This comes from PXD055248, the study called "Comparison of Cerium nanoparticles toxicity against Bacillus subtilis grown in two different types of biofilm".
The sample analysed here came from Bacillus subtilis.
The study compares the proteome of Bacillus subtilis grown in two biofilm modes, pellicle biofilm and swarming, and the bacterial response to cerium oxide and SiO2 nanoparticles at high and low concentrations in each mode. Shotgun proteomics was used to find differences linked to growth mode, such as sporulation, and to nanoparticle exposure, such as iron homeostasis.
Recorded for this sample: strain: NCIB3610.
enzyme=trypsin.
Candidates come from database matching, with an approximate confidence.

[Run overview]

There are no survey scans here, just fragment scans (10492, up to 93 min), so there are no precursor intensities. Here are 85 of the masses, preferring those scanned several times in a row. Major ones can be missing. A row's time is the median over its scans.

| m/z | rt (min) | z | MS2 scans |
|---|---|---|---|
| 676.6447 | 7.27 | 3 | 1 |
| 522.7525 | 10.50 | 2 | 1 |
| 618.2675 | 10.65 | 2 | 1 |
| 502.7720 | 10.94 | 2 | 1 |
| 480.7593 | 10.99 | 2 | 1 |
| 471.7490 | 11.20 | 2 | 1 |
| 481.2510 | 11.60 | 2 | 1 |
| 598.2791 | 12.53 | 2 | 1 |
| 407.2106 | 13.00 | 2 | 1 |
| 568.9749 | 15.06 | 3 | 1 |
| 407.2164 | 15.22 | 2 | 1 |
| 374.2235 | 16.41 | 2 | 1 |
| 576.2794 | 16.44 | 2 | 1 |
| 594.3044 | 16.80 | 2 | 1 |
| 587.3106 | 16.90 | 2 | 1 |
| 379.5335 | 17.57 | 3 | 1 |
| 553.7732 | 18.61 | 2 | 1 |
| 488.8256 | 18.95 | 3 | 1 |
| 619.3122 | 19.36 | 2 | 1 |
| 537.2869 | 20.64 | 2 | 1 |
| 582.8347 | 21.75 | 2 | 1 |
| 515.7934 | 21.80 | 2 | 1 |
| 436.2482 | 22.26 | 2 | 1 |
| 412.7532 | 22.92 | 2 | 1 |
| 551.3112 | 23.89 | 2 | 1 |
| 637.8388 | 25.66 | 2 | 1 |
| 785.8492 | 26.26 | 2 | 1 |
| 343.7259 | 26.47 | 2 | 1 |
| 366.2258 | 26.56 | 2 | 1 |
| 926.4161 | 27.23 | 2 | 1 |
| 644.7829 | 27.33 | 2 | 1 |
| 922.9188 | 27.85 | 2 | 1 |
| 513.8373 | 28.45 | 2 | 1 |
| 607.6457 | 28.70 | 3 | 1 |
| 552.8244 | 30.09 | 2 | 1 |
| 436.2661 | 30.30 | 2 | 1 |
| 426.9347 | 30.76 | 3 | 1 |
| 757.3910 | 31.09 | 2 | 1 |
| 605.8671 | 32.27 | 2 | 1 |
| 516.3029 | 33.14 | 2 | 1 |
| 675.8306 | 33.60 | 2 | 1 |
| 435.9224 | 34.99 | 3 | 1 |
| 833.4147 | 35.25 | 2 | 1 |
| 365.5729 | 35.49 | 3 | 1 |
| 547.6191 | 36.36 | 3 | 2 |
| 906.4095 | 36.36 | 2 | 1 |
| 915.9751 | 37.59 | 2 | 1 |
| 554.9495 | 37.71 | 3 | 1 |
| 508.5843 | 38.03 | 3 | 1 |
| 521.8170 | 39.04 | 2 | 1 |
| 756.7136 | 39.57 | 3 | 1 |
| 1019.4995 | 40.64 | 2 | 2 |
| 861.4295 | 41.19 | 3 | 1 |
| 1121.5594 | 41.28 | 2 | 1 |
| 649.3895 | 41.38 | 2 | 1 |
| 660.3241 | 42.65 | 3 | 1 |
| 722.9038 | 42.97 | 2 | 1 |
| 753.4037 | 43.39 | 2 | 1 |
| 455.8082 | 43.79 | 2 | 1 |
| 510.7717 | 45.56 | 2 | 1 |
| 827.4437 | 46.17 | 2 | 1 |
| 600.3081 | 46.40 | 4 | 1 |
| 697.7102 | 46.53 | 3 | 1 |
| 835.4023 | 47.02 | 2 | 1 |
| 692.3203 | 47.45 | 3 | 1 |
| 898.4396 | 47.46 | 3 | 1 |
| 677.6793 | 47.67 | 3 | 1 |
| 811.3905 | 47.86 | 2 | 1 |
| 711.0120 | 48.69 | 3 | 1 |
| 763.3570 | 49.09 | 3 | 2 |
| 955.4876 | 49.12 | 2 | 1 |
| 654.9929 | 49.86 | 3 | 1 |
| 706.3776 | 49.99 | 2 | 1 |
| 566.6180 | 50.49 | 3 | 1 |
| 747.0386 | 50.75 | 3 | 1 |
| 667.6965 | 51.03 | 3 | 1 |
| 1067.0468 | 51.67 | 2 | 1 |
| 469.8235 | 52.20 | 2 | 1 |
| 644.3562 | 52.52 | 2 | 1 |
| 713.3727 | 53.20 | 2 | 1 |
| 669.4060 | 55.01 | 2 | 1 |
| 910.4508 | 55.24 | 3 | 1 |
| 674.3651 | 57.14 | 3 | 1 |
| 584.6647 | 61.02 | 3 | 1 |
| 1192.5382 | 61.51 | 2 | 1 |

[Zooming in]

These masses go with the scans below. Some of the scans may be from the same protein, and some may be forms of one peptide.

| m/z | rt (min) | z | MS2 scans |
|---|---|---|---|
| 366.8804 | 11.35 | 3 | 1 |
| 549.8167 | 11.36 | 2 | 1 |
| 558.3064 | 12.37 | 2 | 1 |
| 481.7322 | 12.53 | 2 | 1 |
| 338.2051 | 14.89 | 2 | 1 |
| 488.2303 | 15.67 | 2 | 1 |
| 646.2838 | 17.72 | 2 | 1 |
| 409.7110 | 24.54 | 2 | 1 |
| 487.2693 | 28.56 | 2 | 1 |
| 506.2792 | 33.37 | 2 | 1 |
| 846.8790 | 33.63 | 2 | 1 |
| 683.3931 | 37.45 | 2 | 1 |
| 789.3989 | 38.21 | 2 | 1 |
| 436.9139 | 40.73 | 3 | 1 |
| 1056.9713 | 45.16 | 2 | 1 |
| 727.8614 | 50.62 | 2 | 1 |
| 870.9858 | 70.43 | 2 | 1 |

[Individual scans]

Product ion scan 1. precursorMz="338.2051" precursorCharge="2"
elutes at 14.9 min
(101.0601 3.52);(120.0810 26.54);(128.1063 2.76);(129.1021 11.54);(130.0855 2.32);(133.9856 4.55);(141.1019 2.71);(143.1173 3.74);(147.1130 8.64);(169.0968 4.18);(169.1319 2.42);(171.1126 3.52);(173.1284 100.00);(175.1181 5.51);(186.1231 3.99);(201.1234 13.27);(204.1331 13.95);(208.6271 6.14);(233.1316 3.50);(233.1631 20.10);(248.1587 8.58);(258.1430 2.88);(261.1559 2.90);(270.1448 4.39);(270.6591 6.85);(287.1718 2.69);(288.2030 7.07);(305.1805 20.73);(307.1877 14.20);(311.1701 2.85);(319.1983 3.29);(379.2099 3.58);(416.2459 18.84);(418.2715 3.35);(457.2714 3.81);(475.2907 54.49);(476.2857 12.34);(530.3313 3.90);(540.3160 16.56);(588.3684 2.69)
Hits: {"SLGLTGK": "firm, 99%"}
Marked peaks: y1-H2O (129.1021), y1-NH3 (130.0855), internal LG-CO (143.1173), y1 (147.1130), internal LG (171.1126), a2 (173.1284), y2-H2O (186.1231), b2 (201.1234), y2 (204.1331), b3 (258.1430), y3-H2O (287.1718), y3 (305.1805), y4 (418.2715), y5-H2O (457.2714), y5 (475.2907), y6 (588.3684)

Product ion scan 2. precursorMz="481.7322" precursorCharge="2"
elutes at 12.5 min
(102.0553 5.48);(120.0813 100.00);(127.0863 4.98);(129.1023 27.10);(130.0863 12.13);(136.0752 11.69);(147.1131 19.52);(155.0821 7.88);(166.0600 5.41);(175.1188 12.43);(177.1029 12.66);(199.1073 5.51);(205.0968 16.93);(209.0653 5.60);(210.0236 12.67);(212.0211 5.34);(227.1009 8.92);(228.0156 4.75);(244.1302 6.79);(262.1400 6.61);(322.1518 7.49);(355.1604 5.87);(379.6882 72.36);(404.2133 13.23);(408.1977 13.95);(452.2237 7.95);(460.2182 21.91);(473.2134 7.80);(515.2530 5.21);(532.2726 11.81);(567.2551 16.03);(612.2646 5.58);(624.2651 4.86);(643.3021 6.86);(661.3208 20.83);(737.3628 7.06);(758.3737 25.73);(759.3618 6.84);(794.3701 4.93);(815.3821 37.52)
Hits: {"FGPEQAADK": "firm, 99%"}
Marked peaks: imm(E) (102.0553), imm(F) (120.0813), internal GP-CO (127.0863), y1-H2O (129.1023), y1-NH3 (130.0863), y1 (147.1131), internal GP (155.0821), a2 (177.1029), internal PE-CO (199.1073), b2 (205.0968), internal PE (227.1009), y2-H2O (244.1302), y2 (262.1400), y6-H2O++ (322.1518), internal PEQ (355.1604), y7++ (379.6882), y4 (404.2133), y8++ (408.1977), parent-NH3++ (473.2134), y5-NH3 (515.2530), y5 (532.2726), internal PEQAAD (612.2646), y6-H2O (643.3021), y6 (661.3208), y7 (758.3737), y8 (815.3821)

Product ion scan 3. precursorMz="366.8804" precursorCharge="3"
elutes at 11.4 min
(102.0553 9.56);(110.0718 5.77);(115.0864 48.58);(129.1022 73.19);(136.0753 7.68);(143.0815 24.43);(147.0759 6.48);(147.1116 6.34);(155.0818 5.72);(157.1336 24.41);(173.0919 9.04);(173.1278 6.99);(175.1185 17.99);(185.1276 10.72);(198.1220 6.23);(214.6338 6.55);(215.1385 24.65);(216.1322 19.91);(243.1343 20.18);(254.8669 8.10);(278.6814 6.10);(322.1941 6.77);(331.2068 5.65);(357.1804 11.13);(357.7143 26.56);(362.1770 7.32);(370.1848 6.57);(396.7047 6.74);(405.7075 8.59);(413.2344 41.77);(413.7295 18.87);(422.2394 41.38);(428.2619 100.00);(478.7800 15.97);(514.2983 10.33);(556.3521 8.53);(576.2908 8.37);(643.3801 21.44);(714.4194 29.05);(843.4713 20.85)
Hits: {"AAIEASKPGVR": "firm, 99%"}
Marked peaks: imm(E) (102.0553), a2 (115.0864), b2 (143.0815), internal PG (155.0818), internal AI-CO (157.1336), y1 (175.1185), internal AI (185.1276), internal SK-H2O (198.1220), y4++ (214.6338), internal IE-CO (215.1385), internal SK (216.1322), internal IE (243.1343), y5++ (278.6814), y6++ (322.1941), y3 (331.2068), y7++ (357.7143), b9++ (413.2344), y8-NH3++ (413.7295), y8++ (422.2394), y4 (428.2619), y9++ (478.7800), y10++ (514.2983), y5 (556.3521), y6 (643.3801), y7 (714.4194), y8 (843.4713)

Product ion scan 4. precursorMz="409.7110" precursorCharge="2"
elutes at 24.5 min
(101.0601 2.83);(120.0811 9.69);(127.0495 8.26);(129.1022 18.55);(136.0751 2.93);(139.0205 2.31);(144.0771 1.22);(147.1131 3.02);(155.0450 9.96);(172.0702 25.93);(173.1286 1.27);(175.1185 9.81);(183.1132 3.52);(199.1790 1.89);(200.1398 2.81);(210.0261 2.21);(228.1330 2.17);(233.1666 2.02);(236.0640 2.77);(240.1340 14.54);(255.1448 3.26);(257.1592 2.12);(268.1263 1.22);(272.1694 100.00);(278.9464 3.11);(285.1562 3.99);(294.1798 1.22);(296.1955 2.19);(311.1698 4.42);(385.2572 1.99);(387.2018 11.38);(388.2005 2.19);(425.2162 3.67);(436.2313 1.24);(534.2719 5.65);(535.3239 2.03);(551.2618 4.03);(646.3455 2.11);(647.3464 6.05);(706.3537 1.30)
Hits: {"GNLFDPR": "firm, 99%"}
Marked peaks: imm(F) (120.0811), a2 (144.0771), b2-NH3 (155.0450), b2 (172.0702), y1 (175.1185), internal NL-CO (200.1398), internal NL (228.1330), y2-NH3 (255.1448), a3 (257.1592), b3-NH3 (268.1263), y2 (272.1694), b3 (285.1562), y3 (387.2018), y4 (534.2719), y5 (647.3464)

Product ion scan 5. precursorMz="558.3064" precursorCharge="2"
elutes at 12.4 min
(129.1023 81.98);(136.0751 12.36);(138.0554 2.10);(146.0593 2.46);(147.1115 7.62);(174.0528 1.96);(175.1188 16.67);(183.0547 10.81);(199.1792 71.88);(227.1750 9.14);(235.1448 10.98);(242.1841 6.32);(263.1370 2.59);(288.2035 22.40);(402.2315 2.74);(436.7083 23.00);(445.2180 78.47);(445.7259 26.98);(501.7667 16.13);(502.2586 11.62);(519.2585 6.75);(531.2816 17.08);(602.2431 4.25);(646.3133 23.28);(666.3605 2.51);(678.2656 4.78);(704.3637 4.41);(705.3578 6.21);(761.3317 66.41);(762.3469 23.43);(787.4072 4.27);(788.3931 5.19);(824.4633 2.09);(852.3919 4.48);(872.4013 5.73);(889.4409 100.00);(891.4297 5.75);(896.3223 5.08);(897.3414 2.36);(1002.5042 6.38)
Hits: {"LIKDDNEIR": "firm, 99%"}
Marked peaks: y1 (175.1188), a2 (199.1792), b2 (227.1750), internal IK (242.1841), y2 (288.2035), y7-NH3++ (436.7083), y7++ (445.2180), y8++ (501.7667), y4 (531.2816), y5 (646.3133), y6 (761.3317), y7-NH3 (872.4013), y7 (889.4409), y8 (1002.5042)

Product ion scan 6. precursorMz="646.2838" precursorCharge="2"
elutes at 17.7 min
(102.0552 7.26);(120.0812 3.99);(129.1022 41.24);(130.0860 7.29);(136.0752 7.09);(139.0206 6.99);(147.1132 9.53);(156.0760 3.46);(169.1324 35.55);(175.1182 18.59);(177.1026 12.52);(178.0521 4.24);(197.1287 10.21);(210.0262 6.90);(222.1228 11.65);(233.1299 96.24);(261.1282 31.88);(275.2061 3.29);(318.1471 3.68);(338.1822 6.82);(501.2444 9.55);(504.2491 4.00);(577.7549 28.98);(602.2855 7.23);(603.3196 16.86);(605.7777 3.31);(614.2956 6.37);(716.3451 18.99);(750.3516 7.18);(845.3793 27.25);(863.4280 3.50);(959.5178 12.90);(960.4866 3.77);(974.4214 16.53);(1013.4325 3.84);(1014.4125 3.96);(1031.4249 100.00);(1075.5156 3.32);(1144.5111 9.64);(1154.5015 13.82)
Hits: {"M(ox)LGEENTYYR": "firm, 99%"}
Marked peaks: imm(E) (102.0552), imm(Y) (136.0752), y1 (175.1182), b2-CH4SO (197.1287), a2 (233.1299), b2 (261.1282), b3 (318.1471), y2 (338.1822), y3 (501.2444), y4 (602.2855), y5 (716.3451), y6 (845.3793), y7 (974.4214), y8-H2O (1013.4325), y8-NH3 (1014.4125), y8 (1031.4249), y9 (1144.5111)

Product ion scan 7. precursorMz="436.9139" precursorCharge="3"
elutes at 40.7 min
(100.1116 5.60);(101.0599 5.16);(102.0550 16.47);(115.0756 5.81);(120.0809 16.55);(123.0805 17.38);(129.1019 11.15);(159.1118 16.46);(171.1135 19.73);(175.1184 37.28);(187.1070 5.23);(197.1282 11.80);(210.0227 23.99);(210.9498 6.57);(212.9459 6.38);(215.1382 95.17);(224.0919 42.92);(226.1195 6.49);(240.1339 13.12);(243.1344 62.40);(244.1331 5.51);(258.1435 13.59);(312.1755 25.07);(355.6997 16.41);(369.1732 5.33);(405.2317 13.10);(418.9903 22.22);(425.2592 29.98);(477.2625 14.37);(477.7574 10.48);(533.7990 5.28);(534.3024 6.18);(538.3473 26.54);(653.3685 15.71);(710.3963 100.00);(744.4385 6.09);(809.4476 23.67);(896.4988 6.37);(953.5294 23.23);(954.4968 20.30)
Hits: {"LELGSVGDIIHR": "firm, 99%"}
Marked peaks: imm(E) (102.0550), internal SV-CO (159.1118), internal LG (171.1135), y1 (175.1184), internal SV (187.1070), a2 (215.1382), internal LGS-H2O (240.1339), b2 (243.1344), internal LGS (258.1435), y2 (312.1755), y6++ (355.6997), y7++ (405.2317), y3 (425.2592), y9++ (477.2625), y10++ (533.7990), y10++ iso1 (534.3024), y4 (538.3473), y5 (653.3685), y6 (710.3963), y7 (809.4476), y8 (896.4988), y9 (953.5294)

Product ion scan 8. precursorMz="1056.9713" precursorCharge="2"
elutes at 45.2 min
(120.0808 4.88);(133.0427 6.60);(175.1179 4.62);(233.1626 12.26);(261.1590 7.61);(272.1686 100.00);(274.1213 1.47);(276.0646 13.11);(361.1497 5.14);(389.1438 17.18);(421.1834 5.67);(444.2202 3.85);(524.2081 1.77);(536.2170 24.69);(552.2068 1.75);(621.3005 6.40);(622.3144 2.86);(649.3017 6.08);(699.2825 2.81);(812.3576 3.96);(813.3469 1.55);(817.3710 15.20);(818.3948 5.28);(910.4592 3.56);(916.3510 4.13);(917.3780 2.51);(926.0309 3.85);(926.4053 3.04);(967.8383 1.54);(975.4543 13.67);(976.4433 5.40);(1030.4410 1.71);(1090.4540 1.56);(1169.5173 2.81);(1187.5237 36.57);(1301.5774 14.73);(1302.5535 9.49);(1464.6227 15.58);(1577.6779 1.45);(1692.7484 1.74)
Hits: {"FIC(cam)DIYNPDGTPFEGDPR": "firm, 99%"}
Marked peaks: imm(F) (120.0808), imm(C(cam)) (133.0427), y1 (175.1179), a2 (233.1626), b2 (261.1590), y2 (272.1686), internal IC(cam) (274.1213), internal C(cam)D (276.0646), b3 (421.1834), y4 (444.2202), b4 (536.2170), internal C(cam)DIY (552.2068), a5 (621.3005), b5 (649.3017), b6 (812.3576), y7 (817.3710), b7 (926.4053), y9 (975.4543), y11-H2O (1169.5173), y11 (1187.5237), y12 (1301.5774), y13 (1464.6227), y15 (1692.7484)

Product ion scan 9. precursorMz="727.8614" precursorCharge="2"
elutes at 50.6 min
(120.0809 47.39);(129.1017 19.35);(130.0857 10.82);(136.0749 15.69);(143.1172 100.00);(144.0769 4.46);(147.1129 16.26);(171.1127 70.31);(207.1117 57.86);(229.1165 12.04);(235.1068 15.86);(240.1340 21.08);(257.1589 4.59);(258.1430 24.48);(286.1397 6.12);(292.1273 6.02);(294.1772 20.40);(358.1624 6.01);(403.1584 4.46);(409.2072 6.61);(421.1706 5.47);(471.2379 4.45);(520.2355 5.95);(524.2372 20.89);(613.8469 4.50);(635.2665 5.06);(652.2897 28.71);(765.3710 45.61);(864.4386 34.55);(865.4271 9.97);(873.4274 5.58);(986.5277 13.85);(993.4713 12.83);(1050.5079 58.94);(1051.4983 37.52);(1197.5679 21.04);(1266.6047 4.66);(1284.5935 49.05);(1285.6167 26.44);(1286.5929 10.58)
Hits: {"AVSFGEVLQDDFK": "firm, 99%"}
Marked peaks: imm(F) (120.0809), y1-H2O (129.1017), y1-NH3 (130.0857), a2 (143.1172), y1 (147.1129), b2 (171.1127), internal SF-CO (207.1117), internal EV (229.1165), internal SF (235.1068), b3-H2O (240.1340), b3 (258.1430), internal GEV (286.1397), internal SFG (292.1273), y2 (294.1772), y3 (409.2072), internal SFGE (421.1706), y4 (524.2372), y5-NH3 (635.2665), y5 (652.2897), y6 (765.3710), y7 (864.4386), y8 (993.4713), y9 (1050.5079), y10 (1197.5679), y11-H2O (1266.6047), y11 (1284.5935)

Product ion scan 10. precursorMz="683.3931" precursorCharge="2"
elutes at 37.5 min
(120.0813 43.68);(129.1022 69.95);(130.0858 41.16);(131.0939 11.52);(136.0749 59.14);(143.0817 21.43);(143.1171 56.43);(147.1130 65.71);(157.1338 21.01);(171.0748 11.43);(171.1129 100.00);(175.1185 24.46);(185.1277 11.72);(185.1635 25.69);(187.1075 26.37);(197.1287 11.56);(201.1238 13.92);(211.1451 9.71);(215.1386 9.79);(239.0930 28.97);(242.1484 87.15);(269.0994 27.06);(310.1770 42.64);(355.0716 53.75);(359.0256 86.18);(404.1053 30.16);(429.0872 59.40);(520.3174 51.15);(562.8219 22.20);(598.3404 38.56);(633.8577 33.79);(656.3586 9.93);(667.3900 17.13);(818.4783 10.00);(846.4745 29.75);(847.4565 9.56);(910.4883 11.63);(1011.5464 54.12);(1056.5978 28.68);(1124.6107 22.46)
Hits: {"VAALTDKFPLYK": "firm, 99%"}
Marked peaks: imm(F) (120.0813), y1-H2O (129.1022), y1-NH3 (130.0858), imm(Y) (136.0749), internal AA (143.0817), a2 (143.1171), y1 (147.1130), internal AL-CO (157.1338), b2 (171.1129), internal AL (185.1277), internal LT-H2O (197.1287), internal PL (211.1451), internal LT (215.1386), b3 (242.1484), y2 (310.1770), y4 (520.3174), y9++ (562.8219), y10++ (598.3404), y11++ (633.8577), y5 (667.3900), a8 (818.4783), b8 (846.4745), y8 (1011.5464), b10 (1056.5978)

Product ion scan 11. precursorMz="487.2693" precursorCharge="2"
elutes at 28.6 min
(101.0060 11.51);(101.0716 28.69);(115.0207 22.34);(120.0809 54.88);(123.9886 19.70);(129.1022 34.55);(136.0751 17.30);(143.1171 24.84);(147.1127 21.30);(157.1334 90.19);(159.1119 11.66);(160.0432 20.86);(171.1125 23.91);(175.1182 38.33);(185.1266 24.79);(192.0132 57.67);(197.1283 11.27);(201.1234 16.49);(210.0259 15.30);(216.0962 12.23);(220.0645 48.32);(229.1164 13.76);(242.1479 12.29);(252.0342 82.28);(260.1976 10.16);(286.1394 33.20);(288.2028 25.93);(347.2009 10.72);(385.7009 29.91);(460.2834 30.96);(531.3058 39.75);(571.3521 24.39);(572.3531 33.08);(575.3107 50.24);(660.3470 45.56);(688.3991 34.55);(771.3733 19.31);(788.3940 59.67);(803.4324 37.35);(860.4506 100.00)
Hits: {"IGDLDLTAR": "firm, 99%"}
Marked peaks: a2 (143.1171), b2 (171.1125), y1 (175.1182), b3 (286.1394), y3 (347.2009), y4 (460.2834), y5 (575.3107), y6 (688.3991), y7 (803.4324), y8 (860.4506)

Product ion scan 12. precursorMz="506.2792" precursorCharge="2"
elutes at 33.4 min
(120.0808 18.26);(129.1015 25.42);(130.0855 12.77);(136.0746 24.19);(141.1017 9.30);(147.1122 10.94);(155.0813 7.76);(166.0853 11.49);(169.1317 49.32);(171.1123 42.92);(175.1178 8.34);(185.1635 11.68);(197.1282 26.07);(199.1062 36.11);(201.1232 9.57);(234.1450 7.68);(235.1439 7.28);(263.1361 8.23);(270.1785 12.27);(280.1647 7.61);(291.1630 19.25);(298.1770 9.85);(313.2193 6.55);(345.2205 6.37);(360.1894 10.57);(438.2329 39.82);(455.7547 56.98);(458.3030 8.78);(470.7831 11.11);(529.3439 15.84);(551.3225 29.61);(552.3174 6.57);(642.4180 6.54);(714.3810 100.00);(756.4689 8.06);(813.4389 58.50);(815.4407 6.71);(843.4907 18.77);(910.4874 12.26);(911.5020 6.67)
Hits: {"TPVYIFGSK": "firm, 99%"}
Marked peaks: imm(F) (120.0808), y1-H2O (129.1015), y1-NH3 (130.0855), imm(Y) (136.0746), y1 (147.1122), internal PV-CO (169.1317), a2 (171.1123), internal PV (197.1282), b2 (199.1062), y2 (234.1450), internal VY-CO (235.1439), internal VY (263.1361), a3 (270.1785), b3-H2O (280.1647), y3 (291.1630), b3 (298.1770), internal PVY (360.1894), y4 (438.2329), y8++ (455.7547), y5 (551.3225), y6 (714.3810), y7 (813.4389), y8 (910.4874)

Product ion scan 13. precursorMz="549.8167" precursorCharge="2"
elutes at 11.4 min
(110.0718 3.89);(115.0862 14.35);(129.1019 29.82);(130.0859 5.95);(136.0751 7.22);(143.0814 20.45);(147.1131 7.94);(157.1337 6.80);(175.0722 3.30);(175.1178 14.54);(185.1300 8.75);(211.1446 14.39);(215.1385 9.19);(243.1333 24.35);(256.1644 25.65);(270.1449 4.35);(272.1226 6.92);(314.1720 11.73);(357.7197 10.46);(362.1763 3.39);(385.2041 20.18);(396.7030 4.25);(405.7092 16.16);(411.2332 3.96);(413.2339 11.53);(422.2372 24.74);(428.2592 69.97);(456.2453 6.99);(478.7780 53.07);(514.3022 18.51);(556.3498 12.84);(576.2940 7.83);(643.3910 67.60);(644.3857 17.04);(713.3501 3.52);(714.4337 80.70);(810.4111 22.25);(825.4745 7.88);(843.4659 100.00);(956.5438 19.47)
The same neutral mass as scan 3, at another charge and at about the same time. The peaks in common include that scan's y5, y6, y7, y7++, y8, y8++, y9++ and y10++.
Hits: {"AAIEASKPGVR": "firm, 99%"}
Marked peaks: a2 (115.0862), b2 (143.0814), internal AI-CO (157.1337), y1 (175.1178), internal AI (185.1300), internal IE-CO (215.1385), internal IE (243.1333), b3 (256.1644), internal AIE (314.1720), y7++ (357.7197), b4 (385.2041), y4-NH3 (411.2332), b9++ (413.2339), y8++ (422.2372), y4 (428.2592), b5 (456.2453), y9++ (478.7780), y10++ (514.3022), y5 (556.3498), y6 (643.3910), y7 (714.4337), y8 (843.4659), y9 (956.5438)

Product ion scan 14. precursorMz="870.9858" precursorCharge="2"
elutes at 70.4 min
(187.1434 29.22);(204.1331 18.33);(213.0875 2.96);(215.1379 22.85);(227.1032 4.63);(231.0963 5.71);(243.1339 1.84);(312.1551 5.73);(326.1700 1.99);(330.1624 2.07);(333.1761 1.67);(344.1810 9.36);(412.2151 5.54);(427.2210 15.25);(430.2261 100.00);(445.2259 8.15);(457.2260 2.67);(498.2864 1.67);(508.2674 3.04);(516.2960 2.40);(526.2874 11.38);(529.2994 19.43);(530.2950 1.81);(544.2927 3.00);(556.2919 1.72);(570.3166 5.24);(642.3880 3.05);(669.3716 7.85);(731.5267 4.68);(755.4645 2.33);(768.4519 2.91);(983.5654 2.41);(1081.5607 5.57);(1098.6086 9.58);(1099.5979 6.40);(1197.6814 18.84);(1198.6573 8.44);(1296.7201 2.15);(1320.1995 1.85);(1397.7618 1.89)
Hits: {"TLETVVDDILLVPEGK": "firm, 99%"}
Marked peaks: a2 (187.1434), y2 (204.1331), internal ET-H2O (213.0875), b2 (215.1379), internal PE (227.1032), internal ET (231.0963), internal LE (243.1339), internal ETV-H2O (312.1551), b3-H2O (326.1700), internal ETV (330.1624), y3 (333.1761), b3 (344.1810), y4-H2O (412.2151), b4-H2O (427.2210), y4 (430.2261), b4 (445.2259), internal DDIL (457.2260), b5-H2O (526.2874), y5 (529.2994), b5 (544.2927), y6 (642.3880), y7 (755.4645), y9 (983.5654), b10-H2O (1081.5607), y10 (1098.6086), b10 (1099.5979), y11 (1197.6814), y12 (1296.7201), y13 (1397.7618)

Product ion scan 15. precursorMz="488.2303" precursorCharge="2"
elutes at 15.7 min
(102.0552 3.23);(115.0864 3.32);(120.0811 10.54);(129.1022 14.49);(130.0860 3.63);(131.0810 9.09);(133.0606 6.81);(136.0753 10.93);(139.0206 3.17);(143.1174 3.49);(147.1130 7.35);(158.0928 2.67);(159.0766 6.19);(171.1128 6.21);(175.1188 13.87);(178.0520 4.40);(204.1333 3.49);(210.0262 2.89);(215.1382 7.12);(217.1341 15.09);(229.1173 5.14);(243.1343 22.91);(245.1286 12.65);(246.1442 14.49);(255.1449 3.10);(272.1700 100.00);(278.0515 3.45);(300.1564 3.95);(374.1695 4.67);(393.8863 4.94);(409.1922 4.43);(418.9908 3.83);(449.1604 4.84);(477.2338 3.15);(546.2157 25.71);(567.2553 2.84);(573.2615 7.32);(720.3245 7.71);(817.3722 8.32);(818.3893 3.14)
Compared with scan 8, this peptide measures about 1137.48 Da lighter. Shared peaks include that scan's y1, y2 and y7.
Hits: {"GTPFEGDPR": "firm, 99%"}
Marked peaks: imm(E) (102.0552), imm(F) (120.0811), a2 (131.0810), y1-NH3 (158.0928), b2 (159.0766), y1 (175.1188), internal PF-CO (217.1341), internal PF (245.1286), y2-NH3 (255.1449), y2 (272.1700), internal PFE (374.1695), y7++ (409.1922), internal FEGD (449.1604), internal PFEGD (546.2157), y5 (573.2615), y6 (720.3245), y7 (817.3722)

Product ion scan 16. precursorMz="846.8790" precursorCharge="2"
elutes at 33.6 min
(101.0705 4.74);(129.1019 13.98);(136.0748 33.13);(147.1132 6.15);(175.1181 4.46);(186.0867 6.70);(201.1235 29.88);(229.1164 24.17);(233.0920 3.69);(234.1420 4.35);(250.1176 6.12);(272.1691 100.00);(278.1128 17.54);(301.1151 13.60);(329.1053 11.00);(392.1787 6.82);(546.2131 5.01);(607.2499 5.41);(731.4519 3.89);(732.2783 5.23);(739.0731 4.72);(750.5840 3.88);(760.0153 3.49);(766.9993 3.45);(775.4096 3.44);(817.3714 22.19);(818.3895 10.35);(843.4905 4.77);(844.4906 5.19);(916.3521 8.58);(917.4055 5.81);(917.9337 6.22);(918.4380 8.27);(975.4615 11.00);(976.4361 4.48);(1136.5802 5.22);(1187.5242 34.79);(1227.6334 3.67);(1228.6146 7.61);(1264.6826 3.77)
Relative to scan 8, this peptide measures about 420.18 Da lighter. The peaks in common include scan 8's y1, y2, y7, y9 and y11. Moved by the same mass: scan 8's b5 to 229.1164 (b2 here), b6 to 392.1787 (b3 here).
Hits: {"DIYNPDGTPFEGDPR": "firm, 99%"}
Marked peaks: imm(Y) (136.0748), y1 (175.1181), a2 (201.1235), b2 (229.1164), internal YN-CO (250.1176), y2 (272.1691), internal YN (278.1128), b3 (392.1787), internal PFEGD (546.2131), y7 (817.3714), y8 (918.4380), y9 (975.4615), y11 (1187.5242)

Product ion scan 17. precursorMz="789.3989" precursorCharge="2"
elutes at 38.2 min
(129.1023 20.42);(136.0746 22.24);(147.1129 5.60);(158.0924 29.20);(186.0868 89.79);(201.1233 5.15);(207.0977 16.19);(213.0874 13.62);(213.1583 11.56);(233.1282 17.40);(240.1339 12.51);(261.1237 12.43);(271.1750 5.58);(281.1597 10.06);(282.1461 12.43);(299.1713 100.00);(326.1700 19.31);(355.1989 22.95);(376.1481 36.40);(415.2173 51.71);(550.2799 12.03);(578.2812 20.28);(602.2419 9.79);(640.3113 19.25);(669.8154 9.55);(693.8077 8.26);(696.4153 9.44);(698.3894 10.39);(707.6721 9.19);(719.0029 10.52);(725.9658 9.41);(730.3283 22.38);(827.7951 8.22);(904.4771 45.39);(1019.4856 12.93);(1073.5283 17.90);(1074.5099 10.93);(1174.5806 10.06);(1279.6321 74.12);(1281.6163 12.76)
Hits: {"NAIPYDPEKPFVTS": "fair, 80%", "other": "speculative, 20%"}
Marked peaks: imm(Y) (136.0746), a2 (158.0924), b2 (186.0868), internal VT (201.1233), y2 (207.0977), internal DP (213.0874), internal PY-CO (233.1282), internal PY (261.1237), a3 (271.1750), b3-H2O (281.1597), b3-NH3 (282.1461), b3 (299.1713), internal PEK (355.1989), internal PYD (376.1481), y5 (550.2799), internal PYDPE (602.2419), y11++ (640.3113), internal PEKPFV (698.3894), y8 (904.4771), y11 (1279.6321)

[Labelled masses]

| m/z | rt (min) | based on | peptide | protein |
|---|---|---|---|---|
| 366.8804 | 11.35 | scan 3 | AAIEASKPGVR | ykvY |
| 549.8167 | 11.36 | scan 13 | AAIEASKPGVR | ykvY |
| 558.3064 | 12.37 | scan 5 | LIKDDNEIR | ykvY |
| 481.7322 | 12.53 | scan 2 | FGPEQAADK | yukJ |
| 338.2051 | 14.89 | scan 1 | SLGLTGK | glyA |
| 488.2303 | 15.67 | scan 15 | GTPFEGDPR | glnA |
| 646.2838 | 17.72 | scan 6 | M(ox)LGEENTYYR | yukJ |
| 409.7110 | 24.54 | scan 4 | GNLFDPR | yukJ |
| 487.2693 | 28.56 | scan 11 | IGDLDLTAR | ykvY |
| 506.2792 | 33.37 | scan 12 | TPVYIFGSK | yukJ |
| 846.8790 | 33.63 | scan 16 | DIYNPDGTPFEGDPR | glnA |
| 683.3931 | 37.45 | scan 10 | VAALTDKFPLYK | glyA |
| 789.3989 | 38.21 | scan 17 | NAIPYDPEKPFVTS (uncertain) | glyA, if the peptide is right |
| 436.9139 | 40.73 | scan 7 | LELGSVGDIIHR | pfkA |
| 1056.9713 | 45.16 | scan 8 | FIC(cam)DIYNPDGTPFEGDPR | glnA |
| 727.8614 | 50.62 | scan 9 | AVSFGEVLQDDFK | glyA |
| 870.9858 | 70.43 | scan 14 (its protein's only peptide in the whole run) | TLETVVDDILLVPEGK | ilvA (rests on one peptide) |

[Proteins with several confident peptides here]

- Scans 1, 9 and 10: 3 peptides of Serine hydroxymethyltransferase (glyA, P39148). These scans cover residues 267-279, 319-325 and 400-411 of its 415 residues. Scan 17 may belong here too.
- Scans 2, 4, 6 and 12: 4 peptides of Uncharacterized protein YukJ (yukJ, C0SPB1). These scans cover residues 31-40, 94-100 and 132-149 of its 225 residues.
- Scans 3, 5, 11 and 13: 3 peptides of Putative dipeptidase YkvY (ykvY, O31689). These scans cover residues 136-144 and 260-279 of its 363 residues.
- Scans 8, 15 and 16: 3 peptides of Glutamine synthetase (glnA, P12425). These scans cover residues 92-109 of its 444 residues.